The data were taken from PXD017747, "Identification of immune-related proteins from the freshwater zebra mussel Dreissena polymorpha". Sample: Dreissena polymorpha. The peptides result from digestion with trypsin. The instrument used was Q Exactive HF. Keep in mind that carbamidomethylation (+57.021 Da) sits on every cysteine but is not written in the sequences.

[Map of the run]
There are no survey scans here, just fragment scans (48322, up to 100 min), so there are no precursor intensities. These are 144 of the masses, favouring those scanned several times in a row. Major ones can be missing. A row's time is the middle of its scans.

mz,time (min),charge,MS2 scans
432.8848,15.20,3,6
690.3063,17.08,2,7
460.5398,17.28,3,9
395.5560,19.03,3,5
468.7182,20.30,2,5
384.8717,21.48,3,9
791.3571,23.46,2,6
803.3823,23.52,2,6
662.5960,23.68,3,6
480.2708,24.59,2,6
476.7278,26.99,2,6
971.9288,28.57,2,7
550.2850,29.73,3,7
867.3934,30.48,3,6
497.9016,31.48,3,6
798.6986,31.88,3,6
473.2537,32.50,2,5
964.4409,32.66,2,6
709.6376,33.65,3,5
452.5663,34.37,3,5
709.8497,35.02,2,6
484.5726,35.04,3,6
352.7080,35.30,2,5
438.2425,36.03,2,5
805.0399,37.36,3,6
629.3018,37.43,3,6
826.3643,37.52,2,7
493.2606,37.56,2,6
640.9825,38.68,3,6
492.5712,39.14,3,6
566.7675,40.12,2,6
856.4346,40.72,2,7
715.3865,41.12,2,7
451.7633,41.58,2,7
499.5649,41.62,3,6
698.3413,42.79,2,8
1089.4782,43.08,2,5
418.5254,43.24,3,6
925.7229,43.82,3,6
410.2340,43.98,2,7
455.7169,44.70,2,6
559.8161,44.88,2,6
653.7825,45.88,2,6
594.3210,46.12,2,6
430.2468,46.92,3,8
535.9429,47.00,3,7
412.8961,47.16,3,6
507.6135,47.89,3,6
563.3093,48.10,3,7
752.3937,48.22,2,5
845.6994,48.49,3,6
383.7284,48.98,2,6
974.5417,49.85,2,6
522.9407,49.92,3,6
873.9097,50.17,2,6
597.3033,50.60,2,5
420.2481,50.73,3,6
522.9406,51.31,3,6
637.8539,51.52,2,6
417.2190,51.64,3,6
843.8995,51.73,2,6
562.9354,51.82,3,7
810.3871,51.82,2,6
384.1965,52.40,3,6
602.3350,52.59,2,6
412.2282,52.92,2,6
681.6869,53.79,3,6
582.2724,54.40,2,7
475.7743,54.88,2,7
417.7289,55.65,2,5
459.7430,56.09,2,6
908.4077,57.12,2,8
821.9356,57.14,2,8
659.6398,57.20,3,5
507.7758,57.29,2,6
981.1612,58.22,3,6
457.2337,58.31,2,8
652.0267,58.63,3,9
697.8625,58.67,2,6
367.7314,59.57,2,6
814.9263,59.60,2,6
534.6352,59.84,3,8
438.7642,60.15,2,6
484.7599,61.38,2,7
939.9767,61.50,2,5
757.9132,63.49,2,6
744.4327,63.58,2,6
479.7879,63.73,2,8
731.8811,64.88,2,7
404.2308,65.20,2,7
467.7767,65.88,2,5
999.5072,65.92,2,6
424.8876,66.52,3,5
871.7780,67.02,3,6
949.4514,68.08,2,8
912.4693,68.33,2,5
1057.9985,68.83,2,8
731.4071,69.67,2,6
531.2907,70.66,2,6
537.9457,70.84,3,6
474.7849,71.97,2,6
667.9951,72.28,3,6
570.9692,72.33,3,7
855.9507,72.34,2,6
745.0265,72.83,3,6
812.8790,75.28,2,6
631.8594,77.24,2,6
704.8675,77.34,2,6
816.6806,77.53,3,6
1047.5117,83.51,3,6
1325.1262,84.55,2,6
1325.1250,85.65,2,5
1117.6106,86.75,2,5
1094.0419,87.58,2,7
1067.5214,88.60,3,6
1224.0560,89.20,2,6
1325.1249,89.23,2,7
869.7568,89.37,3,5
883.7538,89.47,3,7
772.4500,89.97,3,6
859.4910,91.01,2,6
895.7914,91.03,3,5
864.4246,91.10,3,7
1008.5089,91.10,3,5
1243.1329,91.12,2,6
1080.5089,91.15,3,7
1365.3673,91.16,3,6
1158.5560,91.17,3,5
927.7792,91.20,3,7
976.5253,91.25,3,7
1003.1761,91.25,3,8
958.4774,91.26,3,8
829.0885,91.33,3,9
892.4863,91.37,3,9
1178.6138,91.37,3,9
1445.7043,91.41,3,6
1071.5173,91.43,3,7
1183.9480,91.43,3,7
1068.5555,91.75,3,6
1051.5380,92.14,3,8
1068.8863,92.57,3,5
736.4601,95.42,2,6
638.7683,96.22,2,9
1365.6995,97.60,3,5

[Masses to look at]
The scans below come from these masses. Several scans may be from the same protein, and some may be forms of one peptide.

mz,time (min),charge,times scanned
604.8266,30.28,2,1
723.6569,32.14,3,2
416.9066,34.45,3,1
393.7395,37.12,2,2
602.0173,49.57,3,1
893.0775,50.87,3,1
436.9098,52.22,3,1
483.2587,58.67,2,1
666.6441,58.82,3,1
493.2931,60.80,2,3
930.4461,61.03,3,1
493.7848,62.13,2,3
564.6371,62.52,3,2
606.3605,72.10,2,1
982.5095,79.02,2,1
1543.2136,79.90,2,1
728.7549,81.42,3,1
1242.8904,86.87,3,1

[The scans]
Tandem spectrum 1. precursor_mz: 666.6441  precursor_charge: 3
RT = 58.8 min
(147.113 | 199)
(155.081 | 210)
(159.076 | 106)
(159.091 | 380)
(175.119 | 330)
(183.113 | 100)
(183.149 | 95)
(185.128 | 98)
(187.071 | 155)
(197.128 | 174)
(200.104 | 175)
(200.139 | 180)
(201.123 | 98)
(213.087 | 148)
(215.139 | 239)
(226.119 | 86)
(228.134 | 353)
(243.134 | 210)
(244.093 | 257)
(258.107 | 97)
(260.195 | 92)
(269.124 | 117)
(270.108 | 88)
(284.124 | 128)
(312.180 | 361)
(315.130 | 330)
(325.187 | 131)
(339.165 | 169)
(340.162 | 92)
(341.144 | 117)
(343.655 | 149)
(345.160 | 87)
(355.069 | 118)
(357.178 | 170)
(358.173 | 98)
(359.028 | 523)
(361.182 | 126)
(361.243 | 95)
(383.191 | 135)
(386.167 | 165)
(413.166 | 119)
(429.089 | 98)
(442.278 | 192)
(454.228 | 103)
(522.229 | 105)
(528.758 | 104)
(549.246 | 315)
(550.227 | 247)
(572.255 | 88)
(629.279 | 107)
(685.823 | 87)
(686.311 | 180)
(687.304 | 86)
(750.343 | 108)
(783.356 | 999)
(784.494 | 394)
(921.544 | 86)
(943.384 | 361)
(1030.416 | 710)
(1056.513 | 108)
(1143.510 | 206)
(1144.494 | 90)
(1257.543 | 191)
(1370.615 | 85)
Putative IDs:
- AGADALELNLSCPHGMGER [0.99]
Peaks accounted for:
175.12 → y1
200.10 → b3
244.09 → int(GAD)
258.11 → int(ADA)
315.13 → b4
339.17 → int(ELN-H2O)
343.66 → y6 2+
357.18 → int(ELN)
358.17 → a5
361.18 → y3
386.17 → b5
549.25 → y5
572.26 → y10 2+
629.28 → y11 2+
685.82 → y12 2+
686.31 → y6
750.34 → y13 2+
783.36 → y7
943.38 → y8
1030.42 → y9
1143.51 → y10
1257.54 → y11
1370.62 → y12

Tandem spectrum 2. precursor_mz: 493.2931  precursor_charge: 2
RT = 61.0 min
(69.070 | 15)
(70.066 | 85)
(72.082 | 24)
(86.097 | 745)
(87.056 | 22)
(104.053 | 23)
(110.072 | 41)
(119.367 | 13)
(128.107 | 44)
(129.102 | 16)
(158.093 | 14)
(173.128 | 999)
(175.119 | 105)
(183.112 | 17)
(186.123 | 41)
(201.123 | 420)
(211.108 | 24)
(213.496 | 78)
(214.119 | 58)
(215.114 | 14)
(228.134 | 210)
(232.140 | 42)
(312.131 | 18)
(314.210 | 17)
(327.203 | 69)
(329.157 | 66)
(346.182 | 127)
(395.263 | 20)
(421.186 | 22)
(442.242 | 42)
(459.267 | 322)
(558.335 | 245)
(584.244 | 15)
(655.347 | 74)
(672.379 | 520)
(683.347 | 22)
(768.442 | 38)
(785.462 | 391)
Putative IDs:
- SIINVLNGR [0.99]
Peaks accounted for:
72.08 → immonium V
86.10 → immonium L/I
87.06 → immonium N
158.09 → y1-NH3
173.13 → a2
175.12 → y1
183.11 → b2-H2O
186.12 → int(NV-CO)
201.12 → b2
214.12 → int(NV)
215.11 → y2-NH3
228.13 → int(IN)
232.14 → y2
314.21 → b3
327.20 → int(INV)
329.16 → y3-NH3
346.18 → y3
442.24 → y4-NH3
459.27 → y4
558.34 → y5
655.35 → y6-NH3
672.38 → y6
768.44 → y7-NH3
785.46 → y7

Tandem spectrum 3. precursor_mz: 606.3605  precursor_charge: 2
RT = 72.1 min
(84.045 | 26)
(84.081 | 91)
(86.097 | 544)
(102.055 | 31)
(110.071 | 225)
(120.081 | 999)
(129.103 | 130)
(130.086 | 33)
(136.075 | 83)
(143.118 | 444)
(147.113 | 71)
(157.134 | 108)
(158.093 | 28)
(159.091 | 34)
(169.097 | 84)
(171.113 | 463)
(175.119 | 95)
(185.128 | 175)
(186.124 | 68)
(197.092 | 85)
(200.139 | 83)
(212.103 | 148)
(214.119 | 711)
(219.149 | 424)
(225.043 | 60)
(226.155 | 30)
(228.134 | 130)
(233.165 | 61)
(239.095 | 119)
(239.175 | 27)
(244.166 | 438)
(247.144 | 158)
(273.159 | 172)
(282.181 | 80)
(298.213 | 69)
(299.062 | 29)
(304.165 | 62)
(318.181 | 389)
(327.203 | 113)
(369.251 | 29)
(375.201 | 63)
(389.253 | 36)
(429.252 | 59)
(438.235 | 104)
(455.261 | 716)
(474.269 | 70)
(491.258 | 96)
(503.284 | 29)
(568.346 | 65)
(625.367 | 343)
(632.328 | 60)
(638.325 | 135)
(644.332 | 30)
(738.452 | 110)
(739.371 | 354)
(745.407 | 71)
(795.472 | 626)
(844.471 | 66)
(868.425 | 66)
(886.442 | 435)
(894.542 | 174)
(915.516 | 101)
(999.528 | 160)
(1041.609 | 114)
Putative IDs:
- AVFVGIGLPNPK [0.99]
Peaks accounted for:
84.08 → immonium K-NH3
86.10 → immonium L/I
120.08 → immonium F
129.10 → y1-H2O
130.09 → y1-NH3
143.12 → a2
147.11 → y1
171.11 → b2
212.10 → int(PN)
219.15 → int(VF-CO)
226.16 → y2-H2O
228.13 → int(GIG)
244.17 → y2
247.14 → int(VF)
304.17 → int(FVG)
318.18 → b3
438.24 → y4-NH3
455.26 → y4
474.27 → b5
568.35 → y5
625.37 → y6
738.45 → y7
795.47 → y8
894.54 → y9
1041.61 → y10
Looks chimeric with: VNIFTFTQSR (2+), giving y1 175.12, b2 214.12, b3 327.20, y4 491.26, y5 638.33, y6 739.37, y7 886.44, y8 999.53

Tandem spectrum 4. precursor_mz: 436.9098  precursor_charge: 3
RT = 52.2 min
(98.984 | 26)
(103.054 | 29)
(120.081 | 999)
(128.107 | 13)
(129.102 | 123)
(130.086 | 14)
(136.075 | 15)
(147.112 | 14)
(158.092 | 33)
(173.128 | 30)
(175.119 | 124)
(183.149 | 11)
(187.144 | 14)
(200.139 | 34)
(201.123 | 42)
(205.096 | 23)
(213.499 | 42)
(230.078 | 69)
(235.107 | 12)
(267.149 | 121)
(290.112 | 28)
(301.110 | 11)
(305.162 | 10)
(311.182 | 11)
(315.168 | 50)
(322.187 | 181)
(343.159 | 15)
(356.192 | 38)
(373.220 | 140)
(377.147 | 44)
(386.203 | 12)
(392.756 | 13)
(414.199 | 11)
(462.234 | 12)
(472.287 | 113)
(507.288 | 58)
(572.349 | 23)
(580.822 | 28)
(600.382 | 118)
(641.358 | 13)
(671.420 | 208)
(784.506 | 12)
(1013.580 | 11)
Putative IDs: unassigned

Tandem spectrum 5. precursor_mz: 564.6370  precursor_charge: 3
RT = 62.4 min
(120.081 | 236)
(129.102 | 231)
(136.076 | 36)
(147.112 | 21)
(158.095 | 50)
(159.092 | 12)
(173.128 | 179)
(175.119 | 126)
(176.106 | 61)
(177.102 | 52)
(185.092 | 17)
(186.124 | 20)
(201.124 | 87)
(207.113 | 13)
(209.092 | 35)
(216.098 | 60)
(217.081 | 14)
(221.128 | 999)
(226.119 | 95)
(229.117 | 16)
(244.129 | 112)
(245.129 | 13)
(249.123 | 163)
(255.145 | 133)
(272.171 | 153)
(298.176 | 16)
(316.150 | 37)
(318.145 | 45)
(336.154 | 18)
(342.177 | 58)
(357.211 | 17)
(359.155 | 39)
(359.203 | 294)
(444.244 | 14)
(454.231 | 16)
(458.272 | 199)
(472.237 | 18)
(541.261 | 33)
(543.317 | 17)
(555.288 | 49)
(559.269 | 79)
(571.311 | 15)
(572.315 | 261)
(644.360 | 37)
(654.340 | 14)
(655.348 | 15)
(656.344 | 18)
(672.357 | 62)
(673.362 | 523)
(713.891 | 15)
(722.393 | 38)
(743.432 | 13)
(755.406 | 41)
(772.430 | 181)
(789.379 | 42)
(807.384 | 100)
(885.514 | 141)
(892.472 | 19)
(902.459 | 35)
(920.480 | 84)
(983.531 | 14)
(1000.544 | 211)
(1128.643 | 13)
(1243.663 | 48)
Putative IDs:
- TFSLDKDLVTNVSPR [0.99]
Peaks accounted for:
120.08 → immonium F
173.13 → int(SL-CO)
175.12 → y1
185.09 → int(SP)
201.12 → int(SL)
216.10 → int(TN)
221.13 → a2
229.12 → int(LD)
244.13 → int(DK)
249.12 → b2
255.15 → y2-NH3
272.17 → y2
316.15 → int(SLD)
318.15 → b3-H2O
336.15 → b3
342.18 → y3-NH3
357.21 → int(LDK)
359.16 → int(DKD)
359.20 → y3
444.24 → int(SLDK)
458.27 → y4
472.24 → int(LDKD)
555.29 → y5-NH3
572.32 → y5
655.35 → y6-H2O
673.36 → y6
722.39 → y13 2+
755.41 → y7-NH3
772.43 → y7
789.38 → b7-H2O
807.38 → b7
885.51 → y8
892.47 → a8
902.46 → b8-H2O
920.48 → b8
1000.54 → y9
1128.64 → y10
1243.66 → y11

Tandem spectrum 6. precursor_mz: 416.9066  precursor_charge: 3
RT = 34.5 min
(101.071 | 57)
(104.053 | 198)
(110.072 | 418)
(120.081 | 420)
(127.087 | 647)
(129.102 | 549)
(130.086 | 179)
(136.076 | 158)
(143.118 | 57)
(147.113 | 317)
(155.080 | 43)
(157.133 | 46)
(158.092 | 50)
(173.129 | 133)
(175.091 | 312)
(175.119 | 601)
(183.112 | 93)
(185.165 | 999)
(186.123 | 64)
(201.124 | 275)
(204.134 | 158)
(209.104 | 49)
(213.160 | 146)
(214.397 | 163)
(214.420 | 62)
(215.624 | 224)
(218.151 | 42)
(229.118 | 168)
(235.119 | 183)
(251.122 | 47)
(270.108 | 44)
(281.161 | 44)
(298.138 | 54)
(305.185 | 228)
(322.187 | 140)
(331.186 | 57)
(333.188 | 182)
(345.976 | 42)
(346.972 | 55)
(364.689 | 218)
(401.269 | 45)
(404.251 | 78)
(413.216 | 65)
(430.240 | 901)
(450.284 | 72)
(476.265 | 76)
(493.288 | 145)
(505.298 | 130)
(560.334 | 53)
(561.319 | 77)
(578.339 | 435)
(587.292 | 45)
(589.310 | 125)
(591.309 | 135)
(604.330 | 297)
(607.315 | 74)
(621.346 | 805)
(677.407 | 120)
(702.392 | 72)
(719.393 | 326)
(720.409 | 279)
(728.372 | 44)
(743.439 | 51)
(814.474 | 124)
Putative IDs:
- ISPHATLVPSAR [0.99]
Peaks accounted for:
110.07 → immonium H
158.09 → y1-NH3
173.13 → a2
175.12 → y1
183.11 → b2-H2O
201.12 → b2
215.62 → y4 2+
333.19 → y3
413.22 → y4-NH3
430.24 → y4
476.27 → y9 2+
589.31 → b6-H2O
607.32 → b6
702.39 → b7-H2O
720.41 → b7
743.44 → y7
814.47 → y8

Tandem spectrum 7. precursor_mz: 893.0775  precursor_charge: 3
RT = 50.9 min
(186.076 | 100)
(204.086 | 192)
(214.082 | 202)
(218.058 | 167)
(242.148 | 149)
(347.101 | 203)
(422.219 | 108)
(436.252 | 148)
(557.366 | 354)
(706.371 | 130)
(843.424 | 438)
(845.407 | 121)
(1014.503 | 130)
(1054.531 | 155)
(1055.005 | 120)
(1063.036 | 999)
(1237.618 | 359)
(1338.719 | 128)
Putative IDs:
- GCSSCPPLQNNFDDIKHTTLSER picked at isotope +1 [0.90]
Peaks accounted for:
218.06 → b2
242.15 → int(LQ)
422.22 → y7 2+
436.25 → int(PPLQ)
706.37 → y6
843.42 → y7
845.41 → y14 2+
1014.50 → y17 2+
1054.53 → y18-NH3 2+
1063.04 → y18 2+

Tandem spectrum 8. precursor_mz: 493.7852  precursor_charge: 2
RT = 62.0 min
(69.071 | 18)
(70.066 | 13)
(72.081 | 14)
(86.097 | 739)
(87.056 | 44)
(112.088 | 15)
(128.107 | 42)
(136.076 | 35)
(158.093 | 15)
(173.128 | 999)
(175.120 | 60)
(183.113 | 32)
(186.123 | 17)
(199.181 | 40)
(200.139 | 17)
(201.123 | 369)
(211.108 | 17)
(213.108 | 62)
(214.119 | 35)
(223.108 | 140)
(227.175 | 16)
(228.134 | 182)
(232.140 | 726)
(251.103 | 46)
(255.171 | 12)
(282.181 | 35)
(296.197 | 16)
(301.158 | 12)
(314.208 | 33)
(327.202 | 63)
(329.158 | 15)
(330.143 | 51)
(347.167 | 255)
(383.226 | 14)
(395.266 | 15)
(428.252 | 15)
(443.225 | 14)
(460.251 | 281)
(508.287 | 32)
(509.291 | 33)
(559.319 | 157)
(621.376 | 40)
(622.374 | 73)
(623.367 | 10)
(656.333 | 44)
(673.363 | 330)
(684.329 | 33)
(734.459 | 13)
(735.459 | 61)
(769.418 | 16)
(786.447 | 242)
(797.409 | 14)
Against scan 2, this peptide measures about 0.98 Da heavier. The peaks in common include that scan's b2, b3, y1 and y2. Shifted by that mass: that scan's y3 to 347.17, y4 to 460.25, y5 to 559.32, y6 to 673.36, y7 to 786.45.
Putative IDs:
- SIINVLN[+0.9840]GR [0.99]
Peaks accounted for:
72.08 → immonium V
86.10 → immonium L/I
87.06 → immonium N
112.09 → immonium R-NH3
158.09 → y1-NH3
173.13 → a2
175.12 → y1
183.11 → b2-H2O
186.12 → int(NV-CO)
199.18 → int(II-CO)
200.14 → int(IN-CO)
201.12 → b2
214.12 → int(NV)
227.18 → int(II)
228.13 → int(IN)
232.14 → y2
296.20 → b3-H2O
314.21 → b3
327.20 → int(INV)
329.16 → y3-H2O
330.14 → y3-NH3
347.17 → y3
428.25 → b4
443.23 → y4-NH3
460.25 → y4
559.32 → y5
656.33 → y6-NH3
673.36 → y6
769.42 → y7-NH3
786.45 → y7

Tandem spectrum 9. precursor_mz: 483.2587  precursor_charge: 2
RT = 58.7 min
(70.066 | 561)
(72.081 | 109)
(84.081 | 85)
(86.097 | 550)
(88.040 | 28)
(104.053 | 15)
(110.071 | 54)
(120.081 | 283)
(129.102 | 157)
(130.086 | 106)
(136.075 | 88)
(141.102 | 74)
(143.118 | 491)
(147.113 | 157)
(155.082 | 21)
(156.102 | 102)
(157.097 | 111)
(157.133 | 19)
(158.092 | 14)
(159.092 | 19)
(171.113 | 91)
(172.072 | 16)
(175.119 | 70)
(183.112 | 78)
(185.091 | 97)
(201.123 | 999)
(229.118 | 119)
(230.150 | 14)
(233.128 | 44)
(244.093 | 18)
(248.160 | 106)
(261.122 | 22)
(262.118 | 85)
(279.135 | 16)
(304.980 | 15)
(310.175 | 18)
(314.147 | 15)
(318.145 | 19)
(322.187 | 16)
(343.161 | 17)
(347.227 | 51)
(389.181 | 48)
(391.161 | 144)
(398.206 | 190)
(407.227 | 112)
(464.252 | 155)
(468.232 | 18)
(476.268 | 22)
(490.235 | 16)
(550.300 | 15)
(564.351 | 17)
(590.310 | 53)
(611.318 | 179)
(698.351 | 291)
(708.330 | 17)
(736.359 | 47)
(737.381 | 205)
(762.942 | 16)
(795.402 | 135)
Putative IDs:
- GLPSFGPYK [0.99]
Peaks accounted for:
70.07 → immonium P
84.08 → immonium K-NH3
86.10 → immonium L/I
120.08 → immonium F
129.10 → y1-H2O
130.09 → y1-NH3
136.08 → immonium Y
143.12 → a2
147.11 → y1
155.08 → int(GP)
157.10 → int(PS-CO)
171.11 → b2
185.09 → int(PS)
233.13 → int(PY-CO)
261.12 → int(PY)
310.18 → y2
318.15 → int(GPY)
389.18 → int(PSFG)
398.21 → y7 2+
407.23 → y3
464.25 → y4
611.32 → y5
698.35 → y6
795.40 → y7
Looks chimeric with: DIFNEVTK (2+), giving b2 229.12, y2 248.16, y3 347.23, y4 476.27, y5 590.31, y6 737.38

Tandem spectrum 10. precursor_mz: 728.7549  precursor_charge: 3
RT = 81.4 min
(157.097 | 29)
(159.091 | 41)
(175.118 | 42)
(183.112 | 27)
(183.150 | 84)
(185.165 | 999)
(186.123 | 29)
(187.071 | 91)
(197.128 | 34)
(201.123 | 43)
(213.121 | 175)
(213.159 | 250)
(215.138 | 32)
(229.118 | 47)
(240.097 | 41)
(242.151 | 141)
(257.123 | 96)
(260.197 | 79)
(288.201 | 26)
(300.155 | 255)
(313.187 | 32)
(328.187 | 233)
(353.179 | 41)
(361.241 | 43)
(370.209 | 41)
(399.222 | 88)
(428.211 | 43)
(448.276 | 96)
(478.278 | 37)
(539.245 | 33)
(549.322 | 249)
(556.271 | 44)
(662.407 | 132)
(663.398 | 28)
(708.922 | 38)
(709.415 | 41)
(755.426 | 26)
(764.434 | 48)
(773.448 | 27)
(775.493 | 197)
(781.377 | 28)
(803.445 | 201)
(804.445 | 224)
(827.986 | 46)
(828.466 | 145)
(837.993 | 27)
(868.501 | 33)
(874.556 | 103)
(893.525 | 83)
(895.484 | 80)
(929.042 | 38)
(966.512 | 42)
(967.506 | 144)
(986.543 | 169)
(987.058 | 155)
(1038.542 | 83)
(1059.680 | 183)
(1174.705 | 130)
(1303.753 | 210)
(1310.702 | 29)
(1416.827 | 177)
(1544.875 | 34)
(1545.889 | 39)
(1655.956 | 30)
Putative IDs: unknown

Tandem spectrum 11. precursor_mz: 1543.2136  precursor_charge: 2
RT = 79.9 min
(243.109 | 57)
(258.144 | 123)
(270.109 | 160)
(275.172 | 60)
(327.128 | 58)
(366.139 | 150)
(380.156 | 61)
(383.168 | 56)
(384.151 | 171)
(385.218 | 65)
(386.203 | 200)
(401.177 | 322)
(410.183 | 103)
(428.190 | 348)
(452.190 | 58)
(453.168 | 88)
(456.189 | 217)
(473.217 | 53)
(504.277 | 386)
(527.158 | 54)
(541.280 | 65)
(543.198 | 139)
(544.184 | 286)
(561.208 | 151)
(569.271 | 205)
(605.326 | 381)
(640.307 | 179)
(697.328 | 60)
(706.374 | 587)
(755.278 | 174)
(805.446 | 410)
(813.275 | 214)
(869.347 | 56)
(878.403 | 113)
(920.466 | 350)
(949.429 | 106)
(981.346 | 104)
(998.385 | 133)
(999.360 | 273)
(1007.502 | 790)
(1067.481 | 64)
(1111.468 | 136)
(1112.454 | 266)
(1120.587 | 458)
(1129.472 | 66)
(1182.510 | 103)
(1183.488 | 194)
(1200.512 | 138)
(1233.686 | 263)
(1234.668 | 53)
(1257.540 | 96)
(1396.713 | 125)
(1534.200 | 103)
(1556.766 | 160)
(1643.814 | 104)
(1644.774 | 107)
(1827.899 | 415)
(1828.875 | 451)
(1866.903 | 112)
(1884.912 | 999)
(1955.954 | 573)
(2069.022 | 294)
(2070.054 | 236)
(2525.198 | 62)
Putative IDs:
- QNTGCPDGWLAGPSSCYLLSDVTTTQQK picked at isotope +1 [0.99]
Peaks accounted for:
243.11 → b2
258.14 → y2-NH3
270.11 → int(PDG)
275.17 → y2
327.13 → b3-NH3
383.17 → b4-H2O
384.15 → b4-NH3
385.22 → y3-H2O
386.20 → y3-NH3
401.18 → b4
456.19 → int(PDGW)
504.28 → y4
543.20 → b5-H2O
544.18 → b5-NH3
561.21 → b5
569.27 → int(PDGWL)
605.33 → y5
640.31 → int(PDGWLA)
706.37 → y6
755.28 → b7-H2O
805.45 → y7
813.28 → b8-NH3
920.47 → y8
998.39 → b9-H2O
999.36 → b9-NH3
1007.50 → y9
1111.47 → b10-H2O
1112.45 → b10-NH3
1120.59 → y10
1129.47 → b10
1182.51 → b11-H2O
1183.49 → b11-NH3
1200.51 → b11
1233.69 → y11
1257.54 → b12
1396.71 → y12
1534.20 → p-NH3 2+
1556.77 → y13
1643.81 → y14
1827.90 → y16
1866.90 → y17-H2O
1884.91 → y17
1955.95 → y18
2069.02 → y19

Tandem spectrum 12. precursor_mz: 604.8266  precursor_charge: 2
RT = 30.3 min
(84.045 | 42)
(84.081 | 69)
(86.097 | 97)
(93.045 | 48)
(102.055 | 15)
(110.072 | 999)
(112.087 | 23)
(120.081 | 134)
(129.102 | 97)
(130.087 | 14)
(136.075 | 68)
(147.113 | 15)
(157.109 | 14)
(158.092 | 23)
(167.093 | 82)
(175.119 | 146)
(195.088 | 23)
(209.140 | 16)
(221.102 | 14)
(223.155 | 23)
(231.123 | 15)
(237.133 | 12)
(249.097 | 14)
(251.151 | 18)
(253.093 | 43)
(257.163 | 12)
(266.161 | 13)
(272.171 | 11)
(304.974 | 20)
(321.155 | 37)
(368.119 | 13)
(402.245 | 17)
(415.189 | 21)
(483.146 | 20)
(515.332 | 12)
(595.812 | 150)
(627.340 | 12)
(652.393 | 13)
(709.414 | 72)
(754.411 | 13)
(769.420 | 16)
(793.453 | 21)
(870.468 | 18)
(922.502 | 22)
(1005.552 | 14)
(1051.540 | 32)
Putative IDs:
- REEVIAATYR picked at isotope +1 [0.99]
Peaks accounted for:
84.05 → immonium E-H2O
86.10 → immonium L/I
102.06 → immonium E
112.09 → immonium R-NH3
136.08 → immonium Y
157.11 → y1-H2O
158.09 → y1-NH3
175.12 → y1
321.16 → y2-NH3
415.19 → b3
595.81 → p-NH3 2+
627.34 → b5
769.42 → b7
793.45 → y7
870.47 → b8
922.50 → y8
1051.54 → y9

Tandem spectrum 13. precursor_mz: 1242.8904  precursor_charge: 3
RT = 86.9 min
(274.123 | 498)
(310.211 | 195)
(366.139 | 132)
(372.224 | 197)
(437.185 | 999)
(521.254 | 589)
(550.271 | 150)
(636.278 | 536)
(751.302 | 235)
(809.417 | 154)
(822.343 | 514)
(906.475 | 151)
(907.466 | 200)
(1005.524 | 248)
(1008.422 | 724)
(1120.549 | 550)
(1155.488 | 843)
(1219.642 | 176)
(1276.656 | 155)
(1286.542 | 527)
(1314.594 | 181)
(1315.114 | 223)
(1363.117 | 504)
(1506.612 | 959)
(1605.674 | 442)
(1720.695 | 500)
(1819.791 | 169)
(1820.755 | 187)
Putative IDs:
- CLYLMSSFPPPDKSQGVVDVGYMFWADDSCVR [0.90]
Peaks accounted for:
274.12 → b2
437.19 → b3
521.25 → y4
550.27 → b4
636.28 → y5
751.30 → y6
822.34 → y7
1008.42 → y8
1155.49 → y9
1286.54 → y10
1314.59 → y23 2+
1363.12 → y24 2+
1506.61 → y12
1605.67 → y13
1720.70 → y14
1819.79 → y15

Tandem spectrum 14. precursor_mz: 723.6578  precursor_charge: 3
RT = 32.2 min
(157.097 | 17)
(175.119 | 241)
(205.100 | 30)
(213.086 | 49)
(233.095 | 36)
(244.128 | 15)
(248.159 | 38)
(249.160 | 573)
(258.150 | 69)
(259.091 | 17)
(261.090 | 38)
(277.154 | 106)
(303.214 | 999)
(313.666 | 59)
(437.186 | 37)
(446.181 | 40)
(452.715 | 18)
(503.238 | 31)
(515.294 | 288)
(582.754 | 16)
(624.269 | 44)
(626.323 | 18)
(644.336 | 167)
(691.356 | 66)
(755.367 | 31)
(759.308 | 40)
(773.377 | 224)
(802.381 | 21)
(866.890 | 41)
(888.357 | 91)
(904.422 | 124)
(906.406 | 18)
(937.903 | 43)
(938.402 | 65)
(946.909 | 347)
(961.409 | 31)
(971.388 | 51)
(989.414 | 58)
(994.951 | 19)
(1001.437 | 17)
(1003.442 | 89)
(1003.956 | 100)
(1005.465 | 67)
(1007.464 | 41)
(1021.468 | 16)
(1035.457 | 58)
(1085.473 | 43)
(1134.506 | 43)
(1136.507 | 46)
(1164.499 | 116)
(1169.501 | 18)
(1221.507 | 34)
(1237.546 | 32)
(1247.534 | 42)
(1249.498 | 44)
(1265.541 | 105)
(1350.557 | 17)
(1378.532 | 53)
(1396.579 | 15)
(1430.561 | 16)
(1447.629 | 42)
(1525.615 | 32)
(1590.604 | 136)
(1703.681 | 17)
Putative IDs:
- YLCERPSEETMEEPDKR [0.99]
Peaks accounted for:
175.12 → y1
205.10 → int(TM-CO)
213.09 → int(PD)
233.10 → int(TM)
244.13 → int(DK)
249.16 → a2
258.15 → y4 2+
259.09 → int(EE)
261.09 → int(ME)
277.15 → b2
303.21 → y2
313.67 → y5-H2O 2+
437.19 → b3
446.18 → int(CER)
452.72 → y7 2+
503.24 → y8 2+
515.29 → y4
582.75 → b9 2+
624.27 → b10-H2O 2+
626.32 → y5-H2O
644.34 → y5
755.37 → y6-H2O
773.38 → y6
802.38 → y13 2+
866.89 → y14 2+
904.42 → y7
906.41 → b7
937.90 → y15-H2O 2+
938.40 → y15-NH3 2+
946.91 → y15 2+
989.41 → b16-NH3 2+
1003.44 → y16 2+
1005.47 → y8
1007.46 → a8
1035.46 → b8
1134.51 → y9
1136.51 → a9
1164.50 → b9
1237.55 → a10
1247.53 → b10-H2O
1265.54 → b10
1396.58 → b11
1447.63 → y12
1525.62 → b12

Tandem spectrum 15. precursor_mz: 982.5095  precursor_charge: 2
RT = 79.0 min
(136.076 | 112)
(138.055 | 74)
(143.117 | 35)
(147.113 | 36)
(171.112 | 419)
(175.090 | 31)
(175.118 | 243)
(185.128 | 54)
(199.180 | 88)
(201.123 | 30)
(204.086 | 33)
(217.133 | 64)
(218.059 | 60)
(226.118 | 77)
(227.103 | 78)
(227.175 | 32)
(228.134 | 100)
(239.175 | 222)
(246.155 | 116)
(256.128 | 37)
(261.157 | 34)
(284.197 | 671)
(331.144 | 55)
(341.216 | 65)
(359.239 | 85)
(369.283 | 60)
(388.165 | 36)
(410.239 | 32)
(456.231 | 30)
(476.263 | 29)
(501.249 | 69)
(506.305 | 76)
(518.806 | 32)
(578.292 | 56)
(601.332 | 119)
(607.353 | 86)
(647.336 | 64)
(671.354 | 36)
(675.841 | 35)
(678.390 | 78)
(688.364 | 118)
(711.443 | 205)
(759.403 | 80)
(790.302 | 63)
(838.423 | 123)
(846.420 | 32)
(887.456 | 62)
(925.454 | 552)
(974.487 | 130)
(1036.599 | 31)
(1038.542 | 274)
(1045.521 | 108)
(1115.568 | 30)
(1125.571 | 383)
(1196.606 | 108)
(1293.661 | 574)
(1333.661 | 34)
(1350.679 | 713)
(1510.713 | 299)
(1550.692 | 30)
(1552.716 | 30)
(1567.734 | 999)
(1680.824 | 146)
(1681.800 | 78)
Putative IDs:
- VALIGCGPASISCATFLAR [0.99]
Peaks accounted for:
143.12 → a2
171.11 → b2
175.12 → y1
185.13 → int(AL)
199.18 → int(LI-CO)
201.12 → int(SI)
218.06 → int(GC)
226.12 → int(GPA)
227.18 → int(LI)
246.16 → y2
256.13 → int(PAS)
261.16 → int(FL)
284.20 → b3
331.14 → int(IGC)
359.24 → y3
388.17 → int(IGCG)
506.31 → y4
607.35 → y5
647.34 → y12 2+
671.35 → b7
675.84 → y13 2+
678.39 → y6
838.42 → y7
925.45 → y8
1038.54 → y9
1125.57 → y10
1196.61 → y11
1293.66 → y12
1333.66 → y13-NH3
1350.68 → y13
1510.71 → y14
1567.73 → y15
1680.82 → y16

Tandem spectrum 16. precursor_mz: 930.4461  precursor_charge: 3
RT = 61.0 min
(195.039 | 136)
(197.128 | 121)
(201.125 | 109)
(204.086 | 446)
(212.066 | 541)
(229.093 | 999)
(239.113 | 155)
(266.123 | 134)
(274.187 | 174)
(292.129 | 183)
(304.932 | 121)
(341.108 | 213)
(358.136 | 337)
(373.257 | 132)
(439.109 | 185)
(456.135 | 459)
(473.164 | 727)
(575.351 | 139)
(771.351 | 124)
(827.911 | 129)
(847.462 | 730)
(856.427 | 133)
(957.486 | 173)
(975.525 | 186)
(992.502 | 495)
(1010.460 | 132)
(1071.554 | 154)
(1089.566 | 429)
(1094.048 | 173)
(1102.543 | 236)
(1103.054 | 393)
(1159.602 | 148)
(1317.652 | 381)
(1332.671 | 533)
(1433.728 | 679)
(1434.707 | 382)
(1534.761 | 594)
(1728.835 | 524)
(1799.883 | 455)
Putative IDs:
- NNEDIGYAIAGHTTGWNQGSQTTVVR [0.99]
Peaks accounted for:
201.13 → int(TV)
212.07 → b2-NH3
229.09 → b2
239.11 → int(HT)
266.12 → int(AGH)
274.19 → y2
292.13 → int(GYA)
341.11 → b3-NH3
358.14 → b3
373.26 → y3
456.14 → b4-NH3
473.16 → b4
575.35 → y5
827.91 → y15-NH3 2+
847.46 → y8
975.53 → y9
992.50 → y19 2+
1071.55 → y10-H2O
1089.57 → y10
1094.05 → y21-NH3 2+
1102.54 → y21 2+
1103.05 → y21 2+ M+1
1332.67 → y12
1433.73 → y13
1534.76 → y14
1728.84 → y16
1799.88 → y17

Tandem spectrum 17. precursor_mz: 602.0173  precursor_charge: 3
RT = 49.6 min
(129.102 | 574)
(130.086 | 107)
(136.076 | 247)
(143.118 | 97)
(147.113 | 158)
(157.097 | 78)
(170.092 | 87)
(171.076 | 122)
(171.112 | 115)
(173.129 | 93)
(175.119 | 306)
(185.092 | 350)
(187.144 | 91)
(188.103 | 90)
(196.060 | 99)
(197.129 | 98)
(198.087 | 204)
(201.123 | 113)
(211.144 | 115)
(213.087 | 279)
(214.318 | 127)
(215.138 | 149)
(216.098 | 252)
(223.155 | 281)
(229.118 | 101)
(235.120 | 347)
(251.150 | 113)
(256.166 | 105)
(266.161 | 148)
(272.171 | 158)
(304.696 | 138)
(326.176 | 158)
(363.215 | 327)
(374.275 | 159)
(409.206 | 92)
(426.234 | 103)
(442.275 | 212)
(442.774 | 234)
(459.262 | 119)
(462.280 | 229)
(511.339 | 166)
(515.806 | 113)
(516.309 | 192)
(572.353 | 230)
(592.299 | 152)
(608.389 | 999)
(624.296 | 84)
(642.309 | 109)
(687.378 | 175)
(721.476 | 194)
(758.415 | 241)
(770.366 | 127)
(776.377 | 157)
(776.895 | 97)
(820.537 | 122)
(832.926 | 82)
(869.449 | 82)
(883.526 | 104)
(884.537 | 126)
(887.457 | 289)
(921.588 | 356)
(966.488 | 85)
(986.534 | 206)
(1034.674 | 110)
Putative IDs:
- DPLTNTQITVIPHKVK [0.99]
Peaks accounted for:
129.10 → y1-H2O
130.09 → y1-NH3
147.11 → y1
185.09 → a2
213.09 → b2
304.70 → y5 2+
326.18 → b3
363.22 → int(PHK)
374.28 → y3
409.21 → b4-H2O
426.23 → int(PLTN)
462.28 → int(PHKV)
511.34 → y4
608.39 → y5
624.30 → b6-H2O
642.31 → b6
721.48 → y6
770.37 → b7
820.54 → y7
921.59 → y8
966.49 → b9-H2O
1034.67 → y9

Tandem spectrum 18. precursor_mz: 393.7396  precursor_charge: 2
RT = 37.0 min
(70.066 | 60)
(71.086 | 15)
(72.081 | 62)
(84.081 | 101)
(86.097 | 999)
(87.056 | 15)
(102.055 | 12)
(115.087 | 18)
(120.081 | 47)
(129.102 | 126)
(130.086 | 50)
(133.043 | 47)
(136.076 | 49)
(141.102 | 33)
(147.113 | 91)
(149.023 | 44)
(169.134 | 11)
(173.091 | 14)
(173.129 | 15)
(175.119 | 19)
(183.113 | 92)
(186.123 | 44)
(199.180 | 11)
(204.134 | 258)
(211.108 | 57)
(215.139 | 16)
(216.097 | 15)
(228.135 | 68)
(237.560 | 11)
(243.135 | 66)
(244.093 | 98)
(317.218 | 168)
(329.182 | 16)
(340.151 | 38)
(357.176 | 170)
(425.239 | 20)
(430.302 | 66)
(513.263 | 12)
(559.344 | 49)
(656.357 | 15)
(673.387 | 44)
Putative IDs:
- LNELIGK [0.99]
Peaks accounted for:
84.08 → immonium K-NH3
86.10 → immonium L/I
87.06 → immonium N
102.06 → immonium E
129.10 → y1-H2O
130.09 → y1-NH3
147.11 → y1
186.12 → y2-H2O
204.13 → y2
211.11 → b2-NH3
215.14 → int(EL-CO)
216.10 → int(NE-CO)
228.14 → b2
243.14 → int(EL)
244.09 → int(NE)
317.22 → y3
329.18 → a3
340.15 → b3-NH3
357.18 → b3
430.30 → y4
559.34 → y5
656.36 → y6-NH3
673.39 → y6

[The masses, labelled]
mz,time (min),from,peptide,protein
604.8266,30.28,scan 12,REEVIAATYR picked at isotope +1,Dihydropyrimidine dehydrogenase [NADP(+)] (A0A9D4CCY5)
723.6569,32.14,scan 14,YLCERPSEETMEEPDKR,SRCR domain-containing protein (A0A9D4LT44)
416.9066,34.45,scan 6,ISPHATLVPSAR,Dihydropyrimidine dehydrogenase [NADP(+)] (A0A9D4CCY5)
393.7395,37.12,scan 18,LNELIGK,Dihydropyrimidine dehydrogenase [NADP(+)] (A0A9D4CCY5)
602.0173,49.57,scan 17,DPLTNTQITVIPHKVK,Uncharacterized protein (A0A9D4RML7)
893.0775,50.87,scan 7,GCSSCPPLQNNFDDIKHTTLSER picked at isotope +1,Dihydropyrimidine dehydrogenase [NADP(+)] (A0A9D4CCY5)
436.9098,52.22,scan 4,unknown,-
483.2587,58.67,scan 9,GLPSFGPYK,Dihydropyrimidine dehydrogenase [NADP(+)] (A0A9D4CCY5)
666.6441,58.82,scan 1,AGADALELNLSCPHGMGER,Dihydropyrimidine dehydrogenase [NADP(+)] (A0A9D4CCY5)
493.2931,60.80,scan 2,SIINVLNGR,Uncharacterized protein (A0A9D4RML7)
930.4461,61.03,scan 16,NNEDIGYAIAGHTTGWNQGSQTTVVR,C1q domain-containing protein (A0A9D4LEB7)
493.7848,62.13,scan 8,SIINVLN[+0.9840]GR,Uncharacterized protein (A0A9D4RML7)
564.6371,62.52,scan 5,TFSLDKDLVTNVSPR,Dihydropyrimidine dehydrogenase [NADP(+)] (A0A9D4CCY5)
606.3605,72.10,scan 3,AVFVGIGLPNPK,Dihydropyrimidine dehydrogenase [NADP(+)] (A0A9D4CCY5)
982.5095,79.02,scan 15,VALIGCGPASISCATFLAR,Dihydropyrimidine dehydrogenase [NADP(+)] (A0A9D4CCY5)
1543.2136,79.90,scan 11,QNTGCPDGWLAGPSSCYLLSDVTTTQQK picked at isotope +1,SRCR domain-containing protein (A0A9D4LT44)
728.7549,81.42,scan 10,unknown,-
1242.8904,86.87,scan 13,CLYLMSSFPPPDKSQGVVDVGYMFWADDSCVR,SRCR domain-containing protein (A0A9D4LT44)

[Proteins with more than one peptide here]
- Scans 1, 3, 5, 6, 7, 9, 12, 15 and 18: 9 peptides of Dihydropyrimidine dehydrogenase [NADP(+)] (DPMN_064055, A0A9D4CCY5). These scans cover residues 22-33, 48-70, 190-208, 278-289, 575-589, 660-678, 868-883 and 886-895 of its 1033 residues.
- Scans 2, 8 and 17: 2 peptides of Uncharacterized protein (DPMN_037776, A0A9D4RML7). These scans cover residues 83-98 and 105-113 of its 163 residues.
- Scans 11, 13 and 14: 3 peptides of SRCR domain-containing protein (DPMN_026700, A0A9D4LT44). These scans cover residues 149-176, 296-327 and 338-354 of its 371 residues.